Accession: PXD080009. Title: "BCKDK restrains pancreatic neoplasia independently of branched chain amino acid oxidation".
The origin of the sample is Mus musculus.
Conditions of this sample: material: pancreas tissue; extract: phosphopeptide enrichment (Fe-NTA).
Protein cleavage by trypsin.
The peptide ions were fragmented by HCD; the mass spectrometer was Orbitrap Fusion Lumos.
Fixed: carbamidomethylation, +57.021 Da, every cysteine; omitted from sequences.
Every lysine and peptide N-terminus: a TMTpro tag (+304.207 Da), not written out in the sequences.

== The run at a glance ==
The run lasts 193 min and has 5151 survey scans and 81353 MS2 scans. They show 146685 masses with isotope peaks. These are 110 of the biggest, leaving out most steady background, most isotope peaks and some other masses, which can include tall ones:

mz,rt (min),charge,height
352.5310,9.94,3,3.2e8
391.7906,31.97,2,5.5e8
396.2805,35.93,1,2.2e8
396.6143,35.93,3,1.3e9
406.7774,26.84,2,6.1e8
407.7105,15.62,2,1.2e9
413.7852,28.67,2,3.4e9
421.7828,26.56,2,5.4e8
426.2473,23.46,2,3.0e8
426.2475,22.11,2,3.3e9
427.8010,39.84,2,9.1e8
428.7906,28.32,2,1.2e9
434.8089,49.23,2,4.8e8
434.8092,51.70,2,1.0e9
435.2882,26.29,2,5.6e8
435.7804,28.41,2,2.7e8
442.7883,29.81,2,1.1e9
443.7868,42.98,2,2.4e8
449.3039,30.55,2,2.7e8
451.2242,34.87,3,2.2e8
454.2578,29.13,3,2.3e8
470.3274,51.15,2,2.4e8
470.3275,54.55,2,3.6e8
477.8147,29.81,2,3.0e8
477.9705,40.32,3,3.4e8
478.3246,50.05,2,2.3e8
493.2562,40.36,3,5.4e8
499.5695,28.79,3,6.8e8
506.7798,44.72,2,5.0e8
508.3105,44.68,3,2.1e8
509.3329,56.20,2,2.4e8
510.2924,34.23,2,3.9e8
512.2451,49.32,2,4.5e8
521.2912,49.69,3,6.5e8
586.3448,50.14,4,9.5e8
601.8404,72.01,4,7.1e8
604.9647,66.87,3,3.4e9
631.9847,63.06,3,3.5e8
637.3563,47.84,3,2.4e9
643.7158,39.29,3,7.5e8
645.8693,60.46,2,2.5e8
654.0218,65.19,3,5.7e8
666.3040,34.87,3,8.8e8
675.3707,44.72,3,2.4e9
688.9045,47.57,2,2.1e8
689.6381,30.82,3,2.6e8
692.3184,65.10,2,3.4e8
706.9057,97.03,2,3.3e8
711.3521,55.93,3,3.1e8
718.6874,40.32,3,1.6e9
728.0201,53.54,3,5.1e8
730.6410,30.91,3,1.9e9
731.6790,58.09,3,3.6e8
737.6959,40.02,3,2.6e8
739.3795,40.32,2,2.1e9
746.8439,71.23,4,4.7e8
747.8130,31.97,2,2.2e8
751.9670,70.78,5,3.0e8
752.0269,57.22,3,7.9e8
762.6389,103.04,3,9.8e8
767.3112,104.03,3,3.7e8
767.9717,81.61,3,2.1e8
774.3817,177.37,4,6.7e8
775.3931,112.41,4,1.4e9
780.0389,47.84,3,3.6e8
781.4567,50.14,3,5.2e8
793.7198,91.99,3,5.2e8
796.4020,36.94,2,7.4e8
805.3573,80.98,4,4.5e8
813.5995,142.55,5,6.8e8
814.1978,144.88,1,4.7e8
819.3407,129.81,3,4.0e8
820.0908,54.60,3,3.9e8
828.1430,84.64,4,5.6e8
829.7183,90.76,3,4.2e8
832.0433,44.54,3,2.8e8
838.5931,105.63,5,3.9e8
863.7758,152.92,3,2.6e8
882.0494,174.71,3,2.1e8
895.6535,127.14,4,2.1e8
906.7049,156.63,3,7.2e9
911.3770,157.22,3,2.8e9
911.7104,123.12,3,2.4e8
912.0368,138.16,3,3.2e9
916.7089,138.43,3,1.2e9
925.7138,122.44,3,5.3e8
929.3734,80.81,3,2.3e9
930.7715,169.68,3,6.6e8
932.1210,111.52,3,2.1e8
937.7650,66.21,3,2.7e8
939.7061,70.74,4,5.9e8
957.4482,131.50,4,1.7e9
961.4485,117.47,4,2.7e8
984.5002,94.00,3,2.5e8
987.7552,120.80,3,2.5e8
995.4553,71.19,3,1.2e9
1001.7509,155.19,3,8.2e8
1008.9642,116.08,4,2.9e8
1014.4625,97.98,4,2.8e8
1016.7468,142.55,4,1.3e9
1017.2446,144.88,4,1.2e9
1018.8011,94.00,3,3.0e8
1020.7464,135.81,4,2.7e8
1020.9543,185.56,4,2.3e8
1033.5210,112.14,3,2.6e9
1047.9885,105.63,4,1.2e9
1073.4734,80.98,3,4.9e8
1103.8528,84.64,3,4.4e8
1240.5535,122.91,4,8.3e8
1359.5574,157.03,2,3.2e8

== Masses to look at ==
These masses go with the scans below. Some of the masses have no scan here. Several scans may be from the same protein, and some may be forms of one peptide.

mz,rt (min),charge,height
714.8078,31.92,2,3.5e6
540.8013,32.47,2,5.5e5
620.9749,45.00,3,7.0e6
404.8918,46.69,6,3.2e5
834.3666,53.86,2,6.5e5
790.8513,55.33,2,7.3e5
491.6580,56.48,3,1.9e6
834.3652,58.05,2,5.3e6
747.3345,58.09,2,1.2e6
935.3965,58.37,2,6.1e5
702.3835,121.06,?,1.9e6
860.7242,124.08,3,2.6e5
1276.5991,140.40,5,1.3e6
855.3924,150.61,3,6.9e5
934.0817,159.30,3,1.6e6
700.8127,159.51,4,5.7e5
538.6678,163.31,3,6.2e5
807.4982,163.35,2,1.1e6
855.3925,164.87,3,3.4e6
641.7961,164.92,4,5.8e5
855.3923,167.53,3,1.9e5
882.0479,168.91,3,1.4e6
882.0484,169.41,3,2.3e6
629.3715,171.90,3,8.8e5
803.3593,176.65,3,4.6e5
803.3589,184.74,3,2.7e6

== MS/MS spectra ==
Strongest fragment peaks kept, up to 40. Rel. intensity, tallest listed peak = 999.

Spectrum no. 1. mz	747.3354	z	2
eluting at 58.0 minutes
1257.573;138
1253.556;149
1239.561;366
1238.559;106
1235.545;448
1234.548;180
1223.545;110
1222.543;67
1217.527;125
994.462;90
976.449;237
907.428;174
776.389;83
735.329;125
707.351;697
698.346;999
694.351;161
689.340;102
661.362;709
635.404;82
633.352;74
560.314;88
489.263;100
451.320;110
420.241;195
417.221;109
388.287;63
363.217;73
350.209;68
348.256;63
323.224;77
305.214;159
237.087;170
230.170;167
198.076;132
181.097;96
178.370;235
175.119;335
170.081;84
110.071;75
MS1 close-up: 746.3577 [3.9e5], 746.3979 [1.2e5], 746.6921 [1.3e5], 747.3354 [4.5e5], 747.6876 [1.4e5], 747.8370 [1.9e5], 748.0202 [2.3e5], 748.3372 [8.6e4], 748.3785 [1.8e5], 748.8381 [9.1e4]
Candidates, best first:
1. DS[Phospho]MDTGAGSIR [firm]
Protein: ATPase inhibitor, mitochondrial (Atp5if1, O35143)
Peak identities: 175.12 = y1, 305.21 = intact tag, 420.24 = b1, 489.26 = b2-H3PO4, 560.31 = y6, 661.36 = y7, 698.35 = parent-H3PO4++, 735.33 = b4-H3PO4, 776.39 = y8, 907.43 = y9, 976.45 = y10-H3PO4

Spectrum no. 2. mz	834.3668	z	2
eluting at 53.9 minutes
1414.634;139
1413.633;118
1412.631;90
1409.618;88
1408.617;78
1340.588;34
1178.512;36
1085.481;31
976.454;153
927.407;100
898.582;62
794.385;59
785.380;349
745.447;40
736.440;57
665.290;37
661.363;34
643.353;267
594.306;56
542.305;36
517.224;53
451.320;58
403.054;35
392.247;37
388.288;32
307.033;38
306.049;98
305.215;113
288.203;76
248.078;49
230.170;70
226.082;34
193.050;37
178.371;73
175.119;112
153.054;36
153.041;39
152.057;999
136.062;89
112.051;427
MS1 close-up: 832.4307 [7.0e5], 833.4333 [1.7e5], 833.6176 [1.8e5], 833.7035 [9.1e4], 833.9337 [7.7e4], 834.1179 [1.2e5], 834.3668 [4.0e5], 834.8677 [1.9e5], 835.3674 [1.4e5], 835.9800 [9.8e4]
Candidates, best first:
1. SSDSMDTGAGS[Phospho]IR [firm]
Protein: ATPase inhibitor, mitochondrial (Atp5if1, O35143)
Peak identities: 175.12 = y1, 288.20 = y2, 305.22 = intact tag, 392.25 = b1, 542.31 = y6-H3PO4, 594.31 = b3, 643.35 = y7-H3PO4, 785.38 = parent-H3PO4++, 927.41 = b6, 976.45 = y10-H3PO4, 1085.48 = b8, 1178.51 = y12-H3PO4

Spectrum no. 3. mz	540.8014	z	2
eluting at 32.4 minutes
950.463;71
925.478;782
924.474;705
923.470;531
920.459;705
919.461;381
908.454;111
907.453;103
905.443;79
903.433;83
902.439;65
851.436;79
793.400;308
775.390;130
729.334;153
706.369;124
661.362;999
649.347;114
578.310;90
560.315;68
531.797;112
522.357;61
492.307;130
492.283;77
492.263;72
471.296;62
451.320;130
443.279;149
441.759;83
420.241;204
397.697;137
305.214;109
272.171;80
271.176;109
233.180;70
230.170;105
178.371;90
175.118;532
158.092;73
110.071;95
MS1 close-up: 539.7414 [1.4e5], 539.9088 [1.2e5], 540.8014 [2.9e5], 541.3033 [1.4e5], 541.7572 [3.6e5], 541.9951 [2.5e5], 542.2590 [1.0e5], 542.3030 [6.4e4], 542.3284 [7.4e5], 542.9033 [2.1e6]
Compared with scan 1, this peptide measures about 413.07 Da lighter. The peaks in common include scan 1's b1, y1, y6 and y7.
Candidates, best first:
1. DTGAGSIR [firm]
Protein: ATPase inhibitor, mitochondrial (Atp5if1, O35143)
Peak identities: 158.09 = y1-NH3, 175.12 = y1, 271.18 = y2-NH3, 305.21 = intact tag, 420.24 = b1, 531.80 = parent-H2O++, 560.32 = y6, 578.31 = b3, 649.35 = b4, 661.36 = y7, 706.37 = b5, 775.39 = b6-H2O, 793.40 = b6

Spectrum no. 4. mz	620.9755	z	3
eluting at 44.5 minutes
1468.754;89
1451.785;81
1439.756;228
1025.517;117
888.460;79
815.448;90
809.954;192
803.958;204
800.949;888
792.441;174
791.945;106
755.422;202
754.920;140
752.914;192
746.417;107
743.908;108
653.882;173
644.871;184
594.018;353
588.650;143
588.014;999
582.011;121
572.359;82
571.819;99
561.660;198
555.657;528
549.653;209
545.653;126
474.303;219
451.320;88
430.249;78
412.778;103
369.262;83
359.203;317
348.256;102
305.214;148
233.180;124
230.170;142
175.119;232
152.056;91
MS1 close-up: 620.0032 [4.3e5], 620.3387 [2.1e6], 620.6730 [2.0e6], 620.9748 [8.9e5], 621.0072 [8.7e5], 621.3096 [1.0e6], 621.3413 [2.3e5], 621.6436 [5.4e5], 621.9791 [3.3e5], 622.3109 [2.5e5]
Candidates, best first:
1. KSGSISS[Phospho]S[Phospho]PSR [speculative]
2. KSGSIS[Phospho]SS[Phospho]PSR [speculative]
3. KSGS[Phospho]ISSS[Phospho]PSR [speculative]
4. KSGSIS[Phospho]S[Phospho]SPSR [speculative]
Protein: Delta(14)-sterol reductase LBR (Lbr, Q3U9G9), if the peptide is right
Peak identities for the leading candidate: 175.12 = y1, 305.21 = intact tag, 359.20 = y3, 369.26 = b1++, 412.78 = b2++

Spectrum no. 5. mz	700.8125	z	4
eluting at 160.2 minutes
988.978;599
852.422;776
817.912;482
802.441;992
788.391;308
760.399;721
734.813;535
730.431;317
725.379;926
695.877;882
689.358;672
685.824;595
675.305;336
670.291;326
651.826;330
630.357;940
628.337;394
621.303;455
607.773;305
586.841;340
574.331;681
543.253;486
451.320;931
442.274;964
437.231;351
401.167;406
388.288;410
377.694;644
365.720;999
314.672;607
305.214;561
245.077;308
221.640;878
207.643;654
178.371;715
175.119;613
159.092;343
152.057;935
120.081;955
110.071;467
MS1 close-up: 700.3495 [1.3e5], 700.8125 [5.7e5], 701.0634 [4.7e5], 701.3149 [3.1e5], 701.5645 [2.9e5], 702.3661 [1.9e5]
Candidates, best first:
1. RHADGS[Phospho]FS[Phospho]DEMSTILDNLATR [good]
Protein: Pro-glucagon (Gcg, P55095)
Peak identities: 110.07 = immonium H, 120.08 = immonium F, 175.12 = y1, 221.64 = y4-H2O++, 305.21 = intact tag, 442.27 = y4-H2O, 574.33 = y5, 670.29 = b9-H3PO4++, 689.36 = y6, 734.81 = b10-H3PO4++, 802.44 = y7

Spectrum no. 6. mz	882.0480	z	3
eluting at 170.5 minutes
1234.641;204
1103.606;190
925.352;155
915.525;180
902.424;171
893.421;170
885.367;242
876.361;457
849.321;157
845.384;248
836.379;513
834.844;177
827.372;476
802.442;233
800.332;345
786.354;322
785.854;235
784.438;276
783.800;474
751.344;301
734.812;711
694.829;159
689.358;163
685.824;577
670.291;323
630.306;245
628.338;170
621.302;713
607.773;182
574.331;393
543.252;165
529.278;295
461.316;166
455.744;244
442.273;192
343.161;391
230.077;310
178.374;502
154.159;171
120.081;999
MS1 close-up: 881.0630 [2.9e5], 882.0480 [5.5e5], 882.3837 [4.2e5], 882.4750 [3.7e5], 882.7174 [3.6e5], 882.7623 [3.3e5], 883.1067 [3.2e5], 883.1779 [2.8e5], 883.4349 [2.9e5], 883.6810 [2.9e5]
Against scan 5, the neutral mass is about 156.10 Da lighter. Shared peaks include that scan's y5, y6 and y7.
Candidates, best first:
1. HADGS[Phospho]FS[Phospho]DEMSTILDNLATR [good]
Protein: Pro-glucagon (Gcg, P55095)
Peak identities: 120.08 = immonium F, 343.16 = internal LDN, 442.27 = b1, 574.33 = y5, 628.34 = b3, 689.36 = y6, 784.44 = y7-H2O, 802.44 = y7, 915.53 = y8, 1103.61 = y10, 1234.64 = y11

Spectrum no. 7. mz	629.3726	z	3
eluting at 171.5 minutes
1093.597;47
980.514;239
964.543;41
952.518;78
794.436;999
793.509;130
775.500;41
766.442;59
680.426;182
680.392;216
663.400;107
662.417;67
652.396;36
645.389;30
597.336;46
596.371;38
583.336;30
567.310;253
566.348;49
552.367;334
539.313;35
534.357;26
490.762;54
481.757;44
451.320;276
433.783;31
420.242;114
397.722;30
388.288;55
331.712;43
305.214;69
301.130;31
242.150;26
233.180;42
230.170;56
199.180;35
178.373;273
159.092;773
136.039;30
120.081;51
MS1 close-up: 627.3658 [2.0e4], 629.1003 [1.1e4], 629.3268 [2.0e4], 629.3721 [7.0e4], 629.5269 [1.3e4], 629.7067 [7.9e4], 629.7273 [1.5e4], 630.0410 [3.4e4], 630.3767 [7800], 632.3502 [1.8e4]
Candidates, best first:
1. DFINWLIQTK [firm]
Protein: Pro-glucagon (Gcg, P55095)
Peak identities: 120.08 = immonium F, 159.09 = immonium W, 242.15 = internal IQ, 301.13 = internal NW, 305.21 = intact tag, 331.71 = y3-H2O++, 420.24 = b1, 451.32 = y1, 534.36 = y2-H2O, 539.31 = a2, 552.37 = y2, 567.31 = b2, 652.40 = a3, 662.42 = y3-H2O, 663.40 = y3-NH3, 680.39 = b3, 680.43 = y3, 766.44 = a4, 775.50 = y4-H2O, 793.51 = y4, 794.44 = b4, 952.52 = a5, 980.51 = b5, 1093.60 = b6

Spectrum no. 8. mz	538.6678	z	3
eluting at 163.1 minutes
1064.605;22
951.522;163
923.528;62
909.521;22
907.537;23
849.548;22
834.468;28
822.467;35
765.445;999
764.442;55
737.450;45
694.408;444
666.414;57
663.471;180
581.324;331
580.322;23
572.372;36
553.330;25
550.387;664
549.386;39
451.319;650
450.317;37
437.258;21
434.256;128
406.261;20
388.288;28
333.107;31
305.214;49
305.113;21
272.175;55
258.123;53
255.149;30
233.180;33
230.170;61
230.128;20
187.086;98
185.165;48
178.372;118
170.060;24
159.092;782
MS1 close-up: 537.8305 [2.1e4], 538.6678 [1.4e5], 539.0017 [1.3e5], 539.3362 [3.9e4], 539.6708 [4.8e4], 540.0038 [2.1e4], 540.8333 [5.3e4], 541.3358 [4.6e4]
Candidates, best first:
1. EFIAWLVK [firm]
Protein: Pro-glucagon (Gcg, P55095)
Peak identities: 159.09 = immonium W, 230.13 = internal AW-CO, 258.12 = internal AW, 305.21 = intact tag, 406.26 = a1, 434.26 = b1, 451.32 = y1, 550.39 = y2, 553.33 = a2, 581.32 = b2, 663.47 = y3, 666.41 = a3, 694.41 = b3, 737.45 = a4, 765.45 = b4, 849.55 = y4, 923.53 = a5, 951.52 = b5, 1064.61 = b6

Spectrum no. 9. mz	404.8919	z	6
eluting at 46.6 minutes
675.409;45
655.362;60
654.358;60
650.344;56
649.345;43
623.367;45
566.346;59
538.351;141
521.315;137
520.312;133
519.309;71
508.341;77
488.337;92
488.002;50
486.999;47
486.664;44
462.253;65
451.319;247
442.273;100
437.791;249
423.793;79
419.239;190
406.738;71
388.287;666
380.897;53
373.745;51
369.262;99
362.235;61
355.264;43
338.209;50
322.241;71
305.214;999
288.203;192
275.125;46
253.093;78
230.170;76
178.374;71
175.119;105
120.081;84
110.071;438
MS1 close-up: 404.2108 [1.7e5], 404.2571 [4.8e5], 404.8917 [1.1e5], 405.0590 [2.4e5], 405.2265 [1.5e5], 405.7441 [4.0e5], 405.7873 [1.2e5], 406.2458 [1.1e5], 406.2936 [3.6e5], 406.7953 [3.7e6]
Candidates, best first:
1. KHHEDEIDHHSK [firm]
Protein: ATPase inhibitor, mitochondrial (Atp5if1, O35143)
Peak identities: 110.07 = immonium H, 305.21 = intact tag, 338.21 = y3++, 369.26 = b1++, 380.90 = b4+++, 406.74 = y4++, 419.24 = b5+++, 437.79 = b2++, 451.32 = y1, 462.25 = b6+++, 538.35 = y2, 675.41 = y3

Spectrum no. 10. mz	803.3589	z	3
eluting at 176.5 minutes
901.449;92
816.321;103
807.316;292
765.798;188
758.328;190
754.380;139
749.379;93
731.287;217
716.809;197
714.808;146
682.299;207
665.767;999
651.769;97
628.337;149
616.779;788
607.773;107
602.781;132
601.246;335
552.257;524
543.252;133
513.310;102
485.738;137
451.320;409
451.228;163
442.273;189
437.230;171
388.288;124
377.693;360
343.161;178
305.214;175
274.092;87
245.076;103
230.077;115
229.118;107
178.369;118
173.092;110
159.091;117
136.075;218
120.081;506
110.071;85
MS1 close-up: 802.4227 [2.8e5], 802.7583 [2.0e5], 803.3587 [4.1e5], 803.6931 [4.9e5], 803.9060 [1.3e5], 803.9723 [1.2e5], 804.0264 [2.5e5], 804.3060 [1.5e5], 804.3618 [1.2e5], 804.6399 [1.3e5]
Candidates, best first:
1. HADGS[Phospho]FSDEMSTILDNLAT [good]
Protein: Pro-glucagon (Gcg, P55095)
Peak identities: 110.07 = immonium H, 120.08 = immonium F, 173.09 = y2-H2O, 229.12 = internal LD, 230.08 = internal DN, 245.08 = internal DE, 305.21 = intact tag, 343.16 = internal LDN, 377.69 = b5-H3PO4++, 442.27 = b1, 451.23 = b6-H3PO4++, 513.31 = b2, 552.26 = b8-H3PO4++, 601.25 = b8++, 616.78 = b9-H3PO4++, 628.34 = b3, 665.77 = b9++, 682.30 = b10-H3PO4++, 731.29 = b10++, 754.38 = b5-H3PO4, 765.80 = b11-H2O++, 816.32 = b12-H2O++, 901.45 = b6-H3PO4

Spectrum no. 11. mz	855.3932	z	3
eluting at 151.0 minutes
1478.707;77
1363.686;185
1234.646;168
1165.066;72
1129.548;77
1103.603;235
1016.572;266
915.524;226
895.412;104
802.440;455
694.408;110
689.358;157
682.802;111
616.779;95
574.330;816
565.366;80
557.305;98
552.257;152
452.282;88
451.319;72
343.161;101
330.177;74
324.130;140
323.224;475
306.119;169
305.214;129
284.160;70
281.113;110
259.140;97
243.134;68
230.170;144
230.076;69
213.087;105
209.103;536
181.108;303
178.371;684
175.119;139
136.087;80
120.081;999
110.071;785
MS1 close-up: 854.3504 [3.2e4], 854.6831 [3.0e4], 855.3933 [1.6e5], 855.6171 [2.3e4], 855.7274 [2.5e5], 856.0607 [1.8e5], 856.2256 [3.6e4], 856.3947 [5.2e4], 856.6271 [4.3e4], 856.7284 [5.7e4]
Against scan 6, this peptide measures about 79.96 Da lighter. The peaks in common include scan 6's y5, y6, y7, y8, y10 and y11.
Candidates, best first:
1. HADGS[Phospho]FSDEMSTILDNLATR [tentative]
2. HADGSFS[Phospho]DEMSTILDNLATR [tentative]
Protein: Pro-glucagon (Gcg, P55095)
Peak identities for the leading candidate: 110.07 = immonium H, 120.08 = immonium F, 175.12 = y1, 230.08 = internal DN, 259.14 = y2-NH3, 305.21 = intact tag, 330.18 = y3-NH3, 343.16 = internal LDN, 552.26 = b8-H3PO4++, 557.31 = y5-NH3, 574.33 = y5, 616.78 = b9-H3PO4++, 689.36 = y6, 802.44 = y7, 915.52 = y8, 1016.57 = y9, 1103.60 = y10, 1234.65 = y11, 1363.69 = y12, 1478.71 = y13

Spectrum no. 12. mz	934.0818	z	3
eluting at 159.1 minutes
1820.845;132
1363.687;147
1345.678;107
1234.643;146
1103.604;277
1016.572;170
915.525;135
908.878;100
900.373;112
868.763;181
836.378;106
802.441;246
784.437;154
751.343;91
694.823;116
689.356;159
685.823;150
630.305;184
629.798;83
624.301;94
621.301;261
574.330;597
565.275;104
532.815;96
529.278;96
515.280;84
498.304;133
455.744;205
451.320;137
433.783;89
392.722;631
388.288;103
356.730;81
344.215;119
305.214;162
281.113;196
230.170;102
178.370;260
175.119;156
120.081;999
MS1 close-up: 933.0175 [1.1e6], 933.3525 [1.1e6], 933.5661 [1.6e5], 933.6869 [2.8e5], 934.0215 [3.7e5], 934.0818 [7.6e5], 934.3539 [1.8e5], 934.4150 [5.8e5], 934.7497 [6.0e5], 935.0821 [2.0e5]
Same neutral mass as scan 5, at another charge. Shared peaks include that scan's y1, y5, y6 and y7.
Candidates, best first:
1. RHADGS[Phospho]FS[Phospho]DEMSTILDNLATR [fair]
2. RHADGS[Phospho]FSDEMS[Phospho]TILDNLATR [speculative]
Protein: Pro-glucagon (Gcg, P55095)
Peak identities for the leading candidate: 120.08 = immonium F, 175.12 = y1, 305.21 = intact tag, 392.72 = b4++, 455.74 = b6-H3PO4++, 529.28 = b7-H3PO4++, 574.33 = y5, 689.36 = y6, 784.44 = b4, 802.44 = y7, 915.53 = y8, 1016.57 = y9, 1103.60 = y10, 1234.64 = y11, 1345.68 = y12-H2O, 1363.69 = y12

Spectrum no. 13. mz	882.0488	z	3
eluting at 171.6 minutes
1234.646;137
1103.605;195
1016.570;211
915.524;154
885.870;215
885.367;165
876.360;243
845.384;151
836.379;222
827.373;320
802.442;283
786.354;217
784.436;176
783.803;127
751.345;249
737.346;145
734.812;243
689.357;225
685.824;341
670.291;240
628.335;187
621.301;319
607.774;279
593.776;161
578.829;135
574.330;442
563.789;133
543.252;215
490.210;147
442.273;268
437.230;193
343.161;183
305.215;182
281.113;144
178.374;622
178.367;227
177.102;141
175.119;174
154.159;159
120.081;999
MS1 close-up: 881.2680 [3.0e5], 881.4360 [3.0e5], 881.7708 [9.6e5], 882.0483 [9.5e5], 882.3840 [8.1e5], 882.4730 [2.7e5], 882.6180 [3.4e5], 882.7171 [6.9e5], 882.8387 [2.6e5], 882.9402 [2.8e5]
The same precursor as scan 6. The peaks in common include scan 6's b1, b3, y5, y6, y7, y8, y10 and y11.
Candidates, best first:
1. HADGS[Phospho]FS[Phospho]DEMSTILDNLATR [firm]
Protein: Pro-glucagon (Gcg, P55095)
Peak identities: 120.08 = immonium F, 175.12 = y1, 305.22 = intact tag, 343.16 = internal LDN, 442.27 = b1, 574.33 = y5, 628.34 = b3, 689.36 = y6, 784.44 = y7-H2O, 802.44 = y7, 915.52 = y8, 1016.57 = y9, 1103.61 = y10, 1234.65 = y11

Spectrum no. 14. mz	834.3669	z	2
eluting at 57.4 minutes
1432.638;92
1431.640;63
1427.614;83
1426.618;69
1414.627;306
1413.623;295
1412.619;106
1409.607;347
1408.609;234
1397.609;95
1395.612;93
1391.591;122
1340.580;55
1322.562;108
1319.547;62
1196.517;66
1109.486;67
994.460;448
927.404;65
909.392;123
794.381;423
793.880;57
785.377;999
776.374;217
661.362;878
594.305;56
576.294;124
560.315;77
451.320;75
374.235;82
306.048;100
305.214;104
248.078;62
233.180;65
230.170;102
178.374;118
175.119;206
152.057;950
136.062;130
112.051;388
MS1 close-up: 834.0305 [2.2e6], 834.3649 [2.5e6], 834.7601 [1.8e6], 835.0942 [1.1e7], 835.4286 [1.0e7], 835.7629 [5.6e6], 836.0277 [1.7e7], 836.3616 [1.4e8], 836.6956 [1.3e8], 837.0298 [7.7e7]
Against scan 1, the neutral mass is about 174.06 Da heavier. Shared peaks include that scan's y1, y6 and y7.
Candidates, best first:
1. S[Phospho]SDSMDTGAGSIR [firm]
Protein: ATPase inhibitor, mitochondrial (Atp5if1, O35143)
Peak identities: 175.12 = y1, 305.21 = intact tag, 560.32 = y6, 576.29 = b3-H3PO4, 661.36 = y7, 785.38 = parent-H3PO4++, 909.39 = b6-H3PO4, 994.46 = y10, 1109.49 = y11, 1196.52 = y12

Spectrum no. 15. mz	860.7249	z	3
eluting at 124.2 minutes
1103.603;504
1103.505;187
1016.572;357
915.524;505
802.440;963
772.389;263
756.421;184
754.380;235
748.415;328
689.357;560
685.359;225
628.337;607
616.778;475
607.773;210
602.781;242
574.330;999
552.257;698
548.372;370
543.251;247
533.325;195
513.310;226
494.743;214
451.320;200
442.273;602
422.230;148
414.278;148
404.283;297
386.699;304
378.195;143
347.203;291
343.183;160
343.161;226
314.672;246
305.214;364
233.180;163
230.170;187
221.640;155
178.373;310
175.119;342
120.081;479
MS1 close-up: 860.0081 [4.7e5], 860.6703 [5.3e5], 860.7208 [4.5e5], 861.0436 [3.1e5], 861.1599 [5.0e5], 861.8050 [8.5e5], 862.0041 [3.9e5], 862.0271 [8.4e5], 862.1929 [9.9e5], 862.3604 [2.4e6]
Relative to scan 6, the neutral mass is about 63.97 Da lighter. The peaks in common include scan 6's b1, b3, y5, y6, y7, y8 and y10.
Candidates, best first:
1. HADGSFS[Phospho]DEM[Oxidation]STILDNLATR [firm]
Protein: Pro-glucagon (Gcg, P55095)
Peak identities: 120.08 = immonium F, 175.12 = y1, 221.64 = b1++, 305.21 = intact tag, 314.67 = b3++, 343.16 = internal LDN, 343.18 = b4++, 347.20 = y3, 386.70 = b5++, 414.28 = a1, 442.27 = b1, 494.74 = b7-H3PO4++, 513.31 = b2, 552.26 = b8-H3PO4++, 574.33 = y5, 616.78 = b9-H3PO4++, 628.34 = b3, 685.36 = b4, 689.36 = y6, 754.38 = b5-H2O, 772.39 = b5, 802.44 = y7, 915.52 = y8, 1016.57 = y9, 1103.51 = b8-H3PO4, 1103.60 = y10

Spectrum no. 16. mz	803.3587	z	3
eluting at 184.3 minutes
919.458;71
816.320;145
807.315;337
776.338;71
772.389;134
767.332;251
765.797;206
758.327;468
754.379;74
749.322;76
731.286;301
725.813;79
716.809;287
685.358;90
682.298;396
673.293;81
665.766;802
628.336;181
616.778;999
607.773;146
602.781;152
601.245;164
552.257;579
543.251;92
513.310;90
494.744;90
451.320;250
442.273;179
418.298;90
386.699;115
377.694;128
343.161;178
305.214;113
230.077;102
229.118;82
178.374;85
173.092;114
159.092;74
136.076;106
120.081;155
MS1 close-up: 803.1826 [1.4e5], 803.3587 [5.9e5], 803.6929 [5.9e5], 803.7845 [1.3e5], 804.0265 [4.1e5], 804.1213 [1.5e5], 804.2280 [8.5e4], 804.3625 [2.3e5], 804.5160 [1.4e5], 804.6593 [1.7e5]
Same precursor as scan 10, but 8 min later. A modification may sit on another residue here, which would move the fragments between the two sites. The peaks in common include that scan's b1, b2, b3, b8++, b9++ and b10++.
Candidates, best first:
1. HADGSFS[Phospho]DEMSTILDNLAT [firm]
Protein: Pro-glucagon (Gcg, P55095)
Peak identities: 120.08 = immonium F, 173.09 = y2-H2O, 229.12 = internal LD, 230.08 = internal DN, 305.21 = intact tag, 343.16 = internal LDN, 377.69 = b5-H2O++, 386.70 = b5++, 442.27 = b1, 494.74 = b7-H3PO4++, 513.31 = b2, 552.26 = b8-H3PO4++, 601.25 = b8++, 616.78 = b9-H3PO4++, 628.34 = b3, 665.77 = b9++, 682.30 = b10-H3PO4++, 685.36 = b4, 725.81 = b11-H3PO4++, 731.29 = b10++, 754.38 = b5-H2O, 765.80 = b11-H2O++, 772.39 = b5, 776.34 = b12-H3PO4++, 816.32 = b12-H2O++, 919.46 = b6

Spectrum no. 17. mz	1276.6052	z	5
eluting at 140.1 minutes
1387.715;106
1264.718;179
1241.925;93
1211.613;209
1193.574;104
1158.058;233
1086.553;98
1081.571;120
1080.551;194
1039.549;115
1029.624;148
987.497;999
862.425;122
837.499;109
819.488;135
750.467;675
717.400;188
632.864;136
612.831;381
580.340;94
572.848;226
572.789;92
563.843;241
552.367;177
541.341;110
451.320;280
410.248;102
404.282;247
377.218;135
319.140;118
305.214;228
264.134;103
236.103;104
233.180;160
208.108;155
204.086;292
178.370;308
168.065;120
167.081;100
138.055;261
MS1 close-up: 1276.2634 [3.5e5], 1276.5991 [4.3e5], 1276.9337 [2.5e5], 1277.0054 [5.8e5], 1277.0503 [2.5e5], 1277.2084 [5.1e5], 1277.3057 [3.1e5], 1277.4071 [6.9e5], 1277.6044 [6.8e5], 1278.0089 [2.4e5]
Candidates, best first: not identified

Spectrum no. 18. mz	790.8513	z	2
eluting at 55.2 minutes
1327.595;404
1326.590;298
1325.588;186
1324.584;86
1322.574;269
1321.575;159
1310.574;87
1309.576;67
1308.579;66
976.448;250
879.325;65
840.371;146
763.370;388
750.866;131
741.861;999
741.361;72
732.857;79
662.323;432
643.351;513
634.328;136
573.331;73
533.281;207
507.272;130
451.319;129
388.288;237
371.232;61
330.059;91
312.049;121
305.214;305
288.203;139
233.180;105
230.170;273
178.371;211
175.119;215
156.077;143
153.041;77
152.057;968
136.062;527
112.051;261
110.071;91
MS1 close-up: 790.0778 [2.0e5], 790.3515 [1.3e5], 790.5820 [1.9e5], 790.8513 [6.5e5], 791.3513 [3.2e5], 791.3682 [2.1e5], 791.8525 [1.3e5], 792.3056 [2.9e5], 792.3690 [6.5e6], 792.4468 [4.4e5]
Candidates, best first:
1. SDSMDTGAGS[Phospho]IR [tentative]
2. SDSMDT[Phospho]GAGSIR [speculative]
Protein: ATPase inhibitor, mitochondrial (Atp5if1, O35143), if the peptide is right
Peak identities for the leading candidate: 175.12 = y1, 288.20 = y2, 305.21 = intact tag, 507.27 = b2, 643.35 = y7-H3PO4, 741.86 = parent-H3PO4++, 840.37 = b5, 976.45 = y10-H3PO4

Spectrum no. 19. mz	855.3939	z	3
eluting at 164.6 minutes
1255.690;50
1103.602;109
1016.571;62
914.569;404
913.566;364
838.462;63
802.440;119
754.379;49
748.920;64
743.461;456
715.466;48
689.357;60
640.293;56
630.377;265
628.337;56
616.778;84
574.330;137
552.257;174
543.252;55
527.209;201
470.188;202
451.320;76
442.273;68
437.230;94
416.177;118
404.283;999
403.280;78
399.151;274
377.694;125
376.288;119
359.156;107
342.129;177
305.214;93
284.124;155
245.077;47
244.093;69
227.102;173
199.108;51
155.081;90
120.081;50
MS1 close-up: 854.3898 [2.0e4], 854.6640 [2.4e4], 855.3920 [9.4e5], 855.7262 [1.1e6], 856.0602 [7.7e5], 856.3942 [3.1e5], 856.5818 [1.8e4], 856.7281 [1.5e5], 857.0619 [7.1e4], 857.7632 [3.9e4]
Relative to scan 6, the neutral mass is about 79.96 Da lighter. The peaks in common include that scan's b1, b3, y5, y6, y7 and y10.
Candidates, best first:
1. HADGS[Phospho]FSDEMSTILDNLATR [good]
Protein: Pro-glucagon (Gcg, P55095)
Peak identities: 120.08 = immonium F, 305.21 = intact tag, 377.69 = b5-H3PO4++, 442.27 = b1, 552.26 = b8-H3PO4++, 574.33 = y5, 616.78 = b9-H3PO4++, 628.34 = b3, 689.36 = y6, 754.38 = b5-H3PO4, 802.44 = y7, 1016.57 = y9, 1103.60 = y10

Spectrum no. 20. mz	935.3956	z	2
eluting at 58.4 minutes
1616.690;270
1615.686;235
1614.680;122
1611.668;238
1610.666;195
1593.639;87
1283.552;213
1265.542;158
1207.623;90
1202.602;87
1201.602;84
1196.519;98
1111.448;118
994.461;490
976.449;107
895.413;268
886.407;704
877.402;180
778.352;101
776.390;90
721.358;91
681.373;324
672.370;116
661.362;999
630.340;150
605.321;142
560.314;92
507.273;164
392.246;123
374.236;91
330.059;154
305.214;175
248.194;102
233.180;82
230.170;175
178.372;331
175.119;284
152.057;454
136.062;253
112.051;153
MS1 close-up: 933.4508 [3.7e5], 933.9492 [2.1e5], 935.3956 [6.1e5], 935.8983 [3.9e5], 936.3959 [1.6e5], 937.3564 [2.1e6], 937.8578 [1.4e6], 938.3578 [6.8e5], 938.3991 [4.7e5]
Relative to scan 14, this peptide measures about 202.06 Da heavier. Shared peaks include scan 14's y1, y6, y7, y10 and y12.
Candidates, best first:
1. SDS[Phospho]SDSMDTGAGSIR [good]
Protein: ATPase inhibitor, mitochondrial (Atp5if1, O35143)
Peak identities: 175.12 = y1, 305.21 = intact tag, 392.25 = b1, 507.27 = b2, 560.31 = y6, 661.36 = y7, 776.39 = y8, 778.35 = b5-H3PO4, 886.41 = parent-H3PO4++, 976.45 = y10-H2O, 994.46 = y10, 1111.45 = b8-H3PO4, 1196.52 = y12, 1265.54 = y13-H3PO4

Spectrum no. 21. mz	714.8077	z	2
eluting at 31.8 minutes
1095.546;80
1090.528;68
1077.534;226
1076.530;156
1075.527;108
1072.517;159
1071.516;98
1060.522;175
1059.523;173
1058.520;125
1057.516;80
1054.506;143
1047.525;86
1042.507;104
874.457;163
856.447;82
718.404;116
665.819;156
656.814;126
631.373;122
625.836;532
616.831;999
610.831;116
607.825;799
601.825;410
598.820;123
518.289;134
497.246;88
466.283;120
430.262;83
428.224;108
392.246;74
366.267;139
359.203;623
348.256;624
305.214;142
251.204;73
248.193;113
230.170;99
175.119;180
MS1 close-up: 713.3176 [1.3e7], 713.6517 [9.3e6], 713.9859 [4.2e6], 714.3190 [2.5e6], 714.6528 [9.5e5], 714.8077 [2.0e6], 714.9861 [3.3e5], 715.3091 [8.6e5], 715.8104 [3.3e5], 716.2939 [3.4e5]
Candidates, best first:
1. SGS[Phospho]ISSS[Phospho]PSR [good]
2. SGSIS[Phospho]SS[Phospho]PSR [speculative]
Protein: Delta(14)-sterol reductase LBR (Lbr, Q3U9G9)
Peak identities for the leading candidate: 175.12 = y1, 305.21 = intact tag, 359.20 = y3, 392.25 = b1, 428.22 = y4-H3PO4, 518.29 = b3-H3PO4, 631.37 = b4-H3PO4, 665.82 = parent-H3PO4++, 718.40 = b5-H3PO4

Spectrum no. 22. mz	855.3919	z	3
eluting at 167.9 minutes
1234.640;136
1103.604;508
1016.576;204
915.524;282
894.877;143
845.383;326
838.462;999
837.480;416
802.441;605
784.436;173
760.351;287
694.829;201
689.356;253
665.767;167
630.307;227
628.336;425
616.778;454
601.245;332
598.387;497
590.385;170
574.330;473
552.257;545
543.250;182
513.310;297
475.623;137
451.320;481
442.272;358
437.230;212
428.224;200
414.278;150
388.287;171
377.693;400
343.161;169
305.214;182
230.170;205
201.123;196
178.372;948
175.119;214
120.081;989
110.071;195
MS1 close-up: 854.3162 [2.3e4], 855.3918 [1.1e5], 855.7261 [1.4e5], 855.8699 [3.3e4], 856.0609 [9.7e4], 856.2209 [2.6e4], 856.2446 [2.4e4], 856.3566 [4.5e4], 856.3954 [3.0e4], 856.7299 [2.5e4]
Same precursor as scan 19, but 3 min later. Shared peaks include scan 19's b1, b3, y5, y6, y7, y9 and y10.
Candidates, best first:
1. HADGS[Phospho]FSDEMSTILDNLATR [good]
Protein: Pro-glucagon (Gcg, P55095)
Peak identities: 110.07 = immonium H, 120.08 = immonium F, 175.12 = y1, 305.21 = intact tag, 343.16 = internal LDN, 377.69 = b5-H3PO4++, 414.28 = a1, 442.27 = b1, 513.31 = b2, 552.26 = b8-H3PO4++, 574.33 = y5, 601.25 = b8++, 616.78 = b9-H3PO4++, 628.34 = b3, 665.77 = b9++, 689.36 = y6, 784.44 = y7-H2O, 802.44 = y7, 915.52 = y8, 1016.58 = y9, 1103.60 = y10, 1234.64 = y11

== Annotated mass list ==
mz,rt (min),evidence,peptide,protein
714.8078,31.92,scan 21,SGS[Phospho]ISSS[Phospho]PSR (site uncertain),Lbr
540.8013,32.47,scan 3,DTGAGSIR,Atp5if1
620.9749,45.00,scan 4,KSGSISS[Phospho]S[Phospho]PSR (only a guess),"Lbr, if the peptide is right"
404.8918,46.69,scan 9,KHHEDEIDHHSK,Atp5if1
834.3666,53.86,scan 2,SSDSMDTGAGS[Phospho]IR,Atp5if1
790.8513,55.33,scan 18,SDSMDTGAGS[Phospho]IR (only a guess),"Atp5if1, if the peptide is right"
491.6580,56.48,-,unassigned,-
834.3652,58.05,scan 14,S[Phospho]SDSMDTGAGSIR,Atp5if1
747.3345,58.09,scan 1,DS[Phospho]MDTGAGSIR,Atp5if1
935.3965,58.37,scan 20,SDS[Phospho]SDSMDTGAGSIR,Atp5if1
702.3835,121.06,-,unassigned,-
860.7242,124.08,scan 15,HADGSFS[Phospho]DEM[Oxidation]STILDNLATR,Gcg
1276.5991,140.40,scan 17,unassigned,-
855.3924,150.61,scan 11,HADGS[Phospho]FSDEMSTILDNLATR (site uncertain),Gcg
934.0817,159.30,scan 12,RHADGS[Phospho]FS[Phospho]DEMSTILDNLATR (site uncertain),Gcg
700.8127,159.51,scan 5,RHADGS[Phospho]FS[Phospho]DEMSTILDNLATR,Gcg
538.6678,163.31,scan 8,EFIAWLVK,Gcg
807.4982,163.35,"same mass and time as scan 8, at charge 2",EFIAWLVK,Gcg
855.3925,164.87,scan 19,HADGS[Phospho]FSDEMSTILDNLATR,Gcg
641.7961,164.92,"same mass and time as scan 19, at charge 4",HADGS[Phospho]FSDEMSTILDNLATR,Gcg
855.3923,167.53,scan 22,HADGS[Phospho]FSDEMSTILDNLATR,Gcg
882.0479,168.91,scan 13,HADGS[Phospho]FS[Phospho]DEMSTILDNLATR,Gcg
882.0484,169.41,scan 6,HADGS[Phospho]FS[Phospho]DEMSTILDNLATR,Gcg
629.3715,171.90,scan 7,DFINWLIQTK,Gcg
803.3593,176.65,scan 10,HADGS[Phospho]FSDEMSTILDNLAT,Gcg
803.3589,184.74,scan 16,HADGSFS[Phospho]DEMSTILDNLAT,Gcg

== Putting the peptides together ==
- Scans 1, 2, 3, 9, 14 and 20: 5 peptides of ATPase inhibitor, mitochondrial (Atp5if1, O35143). These scans cover residues 27-41 and 72-83 of its 106 residues. Scan 18 may belong here too.
- Scans 5, 6, 7, 8, 10, 11, 12, 13, 15, 16, 19 and 22: 5 peptides of Pro-glucagon (Gcg, P55095). These scans cover residues 118-125 and 145-175 of its 180 residues.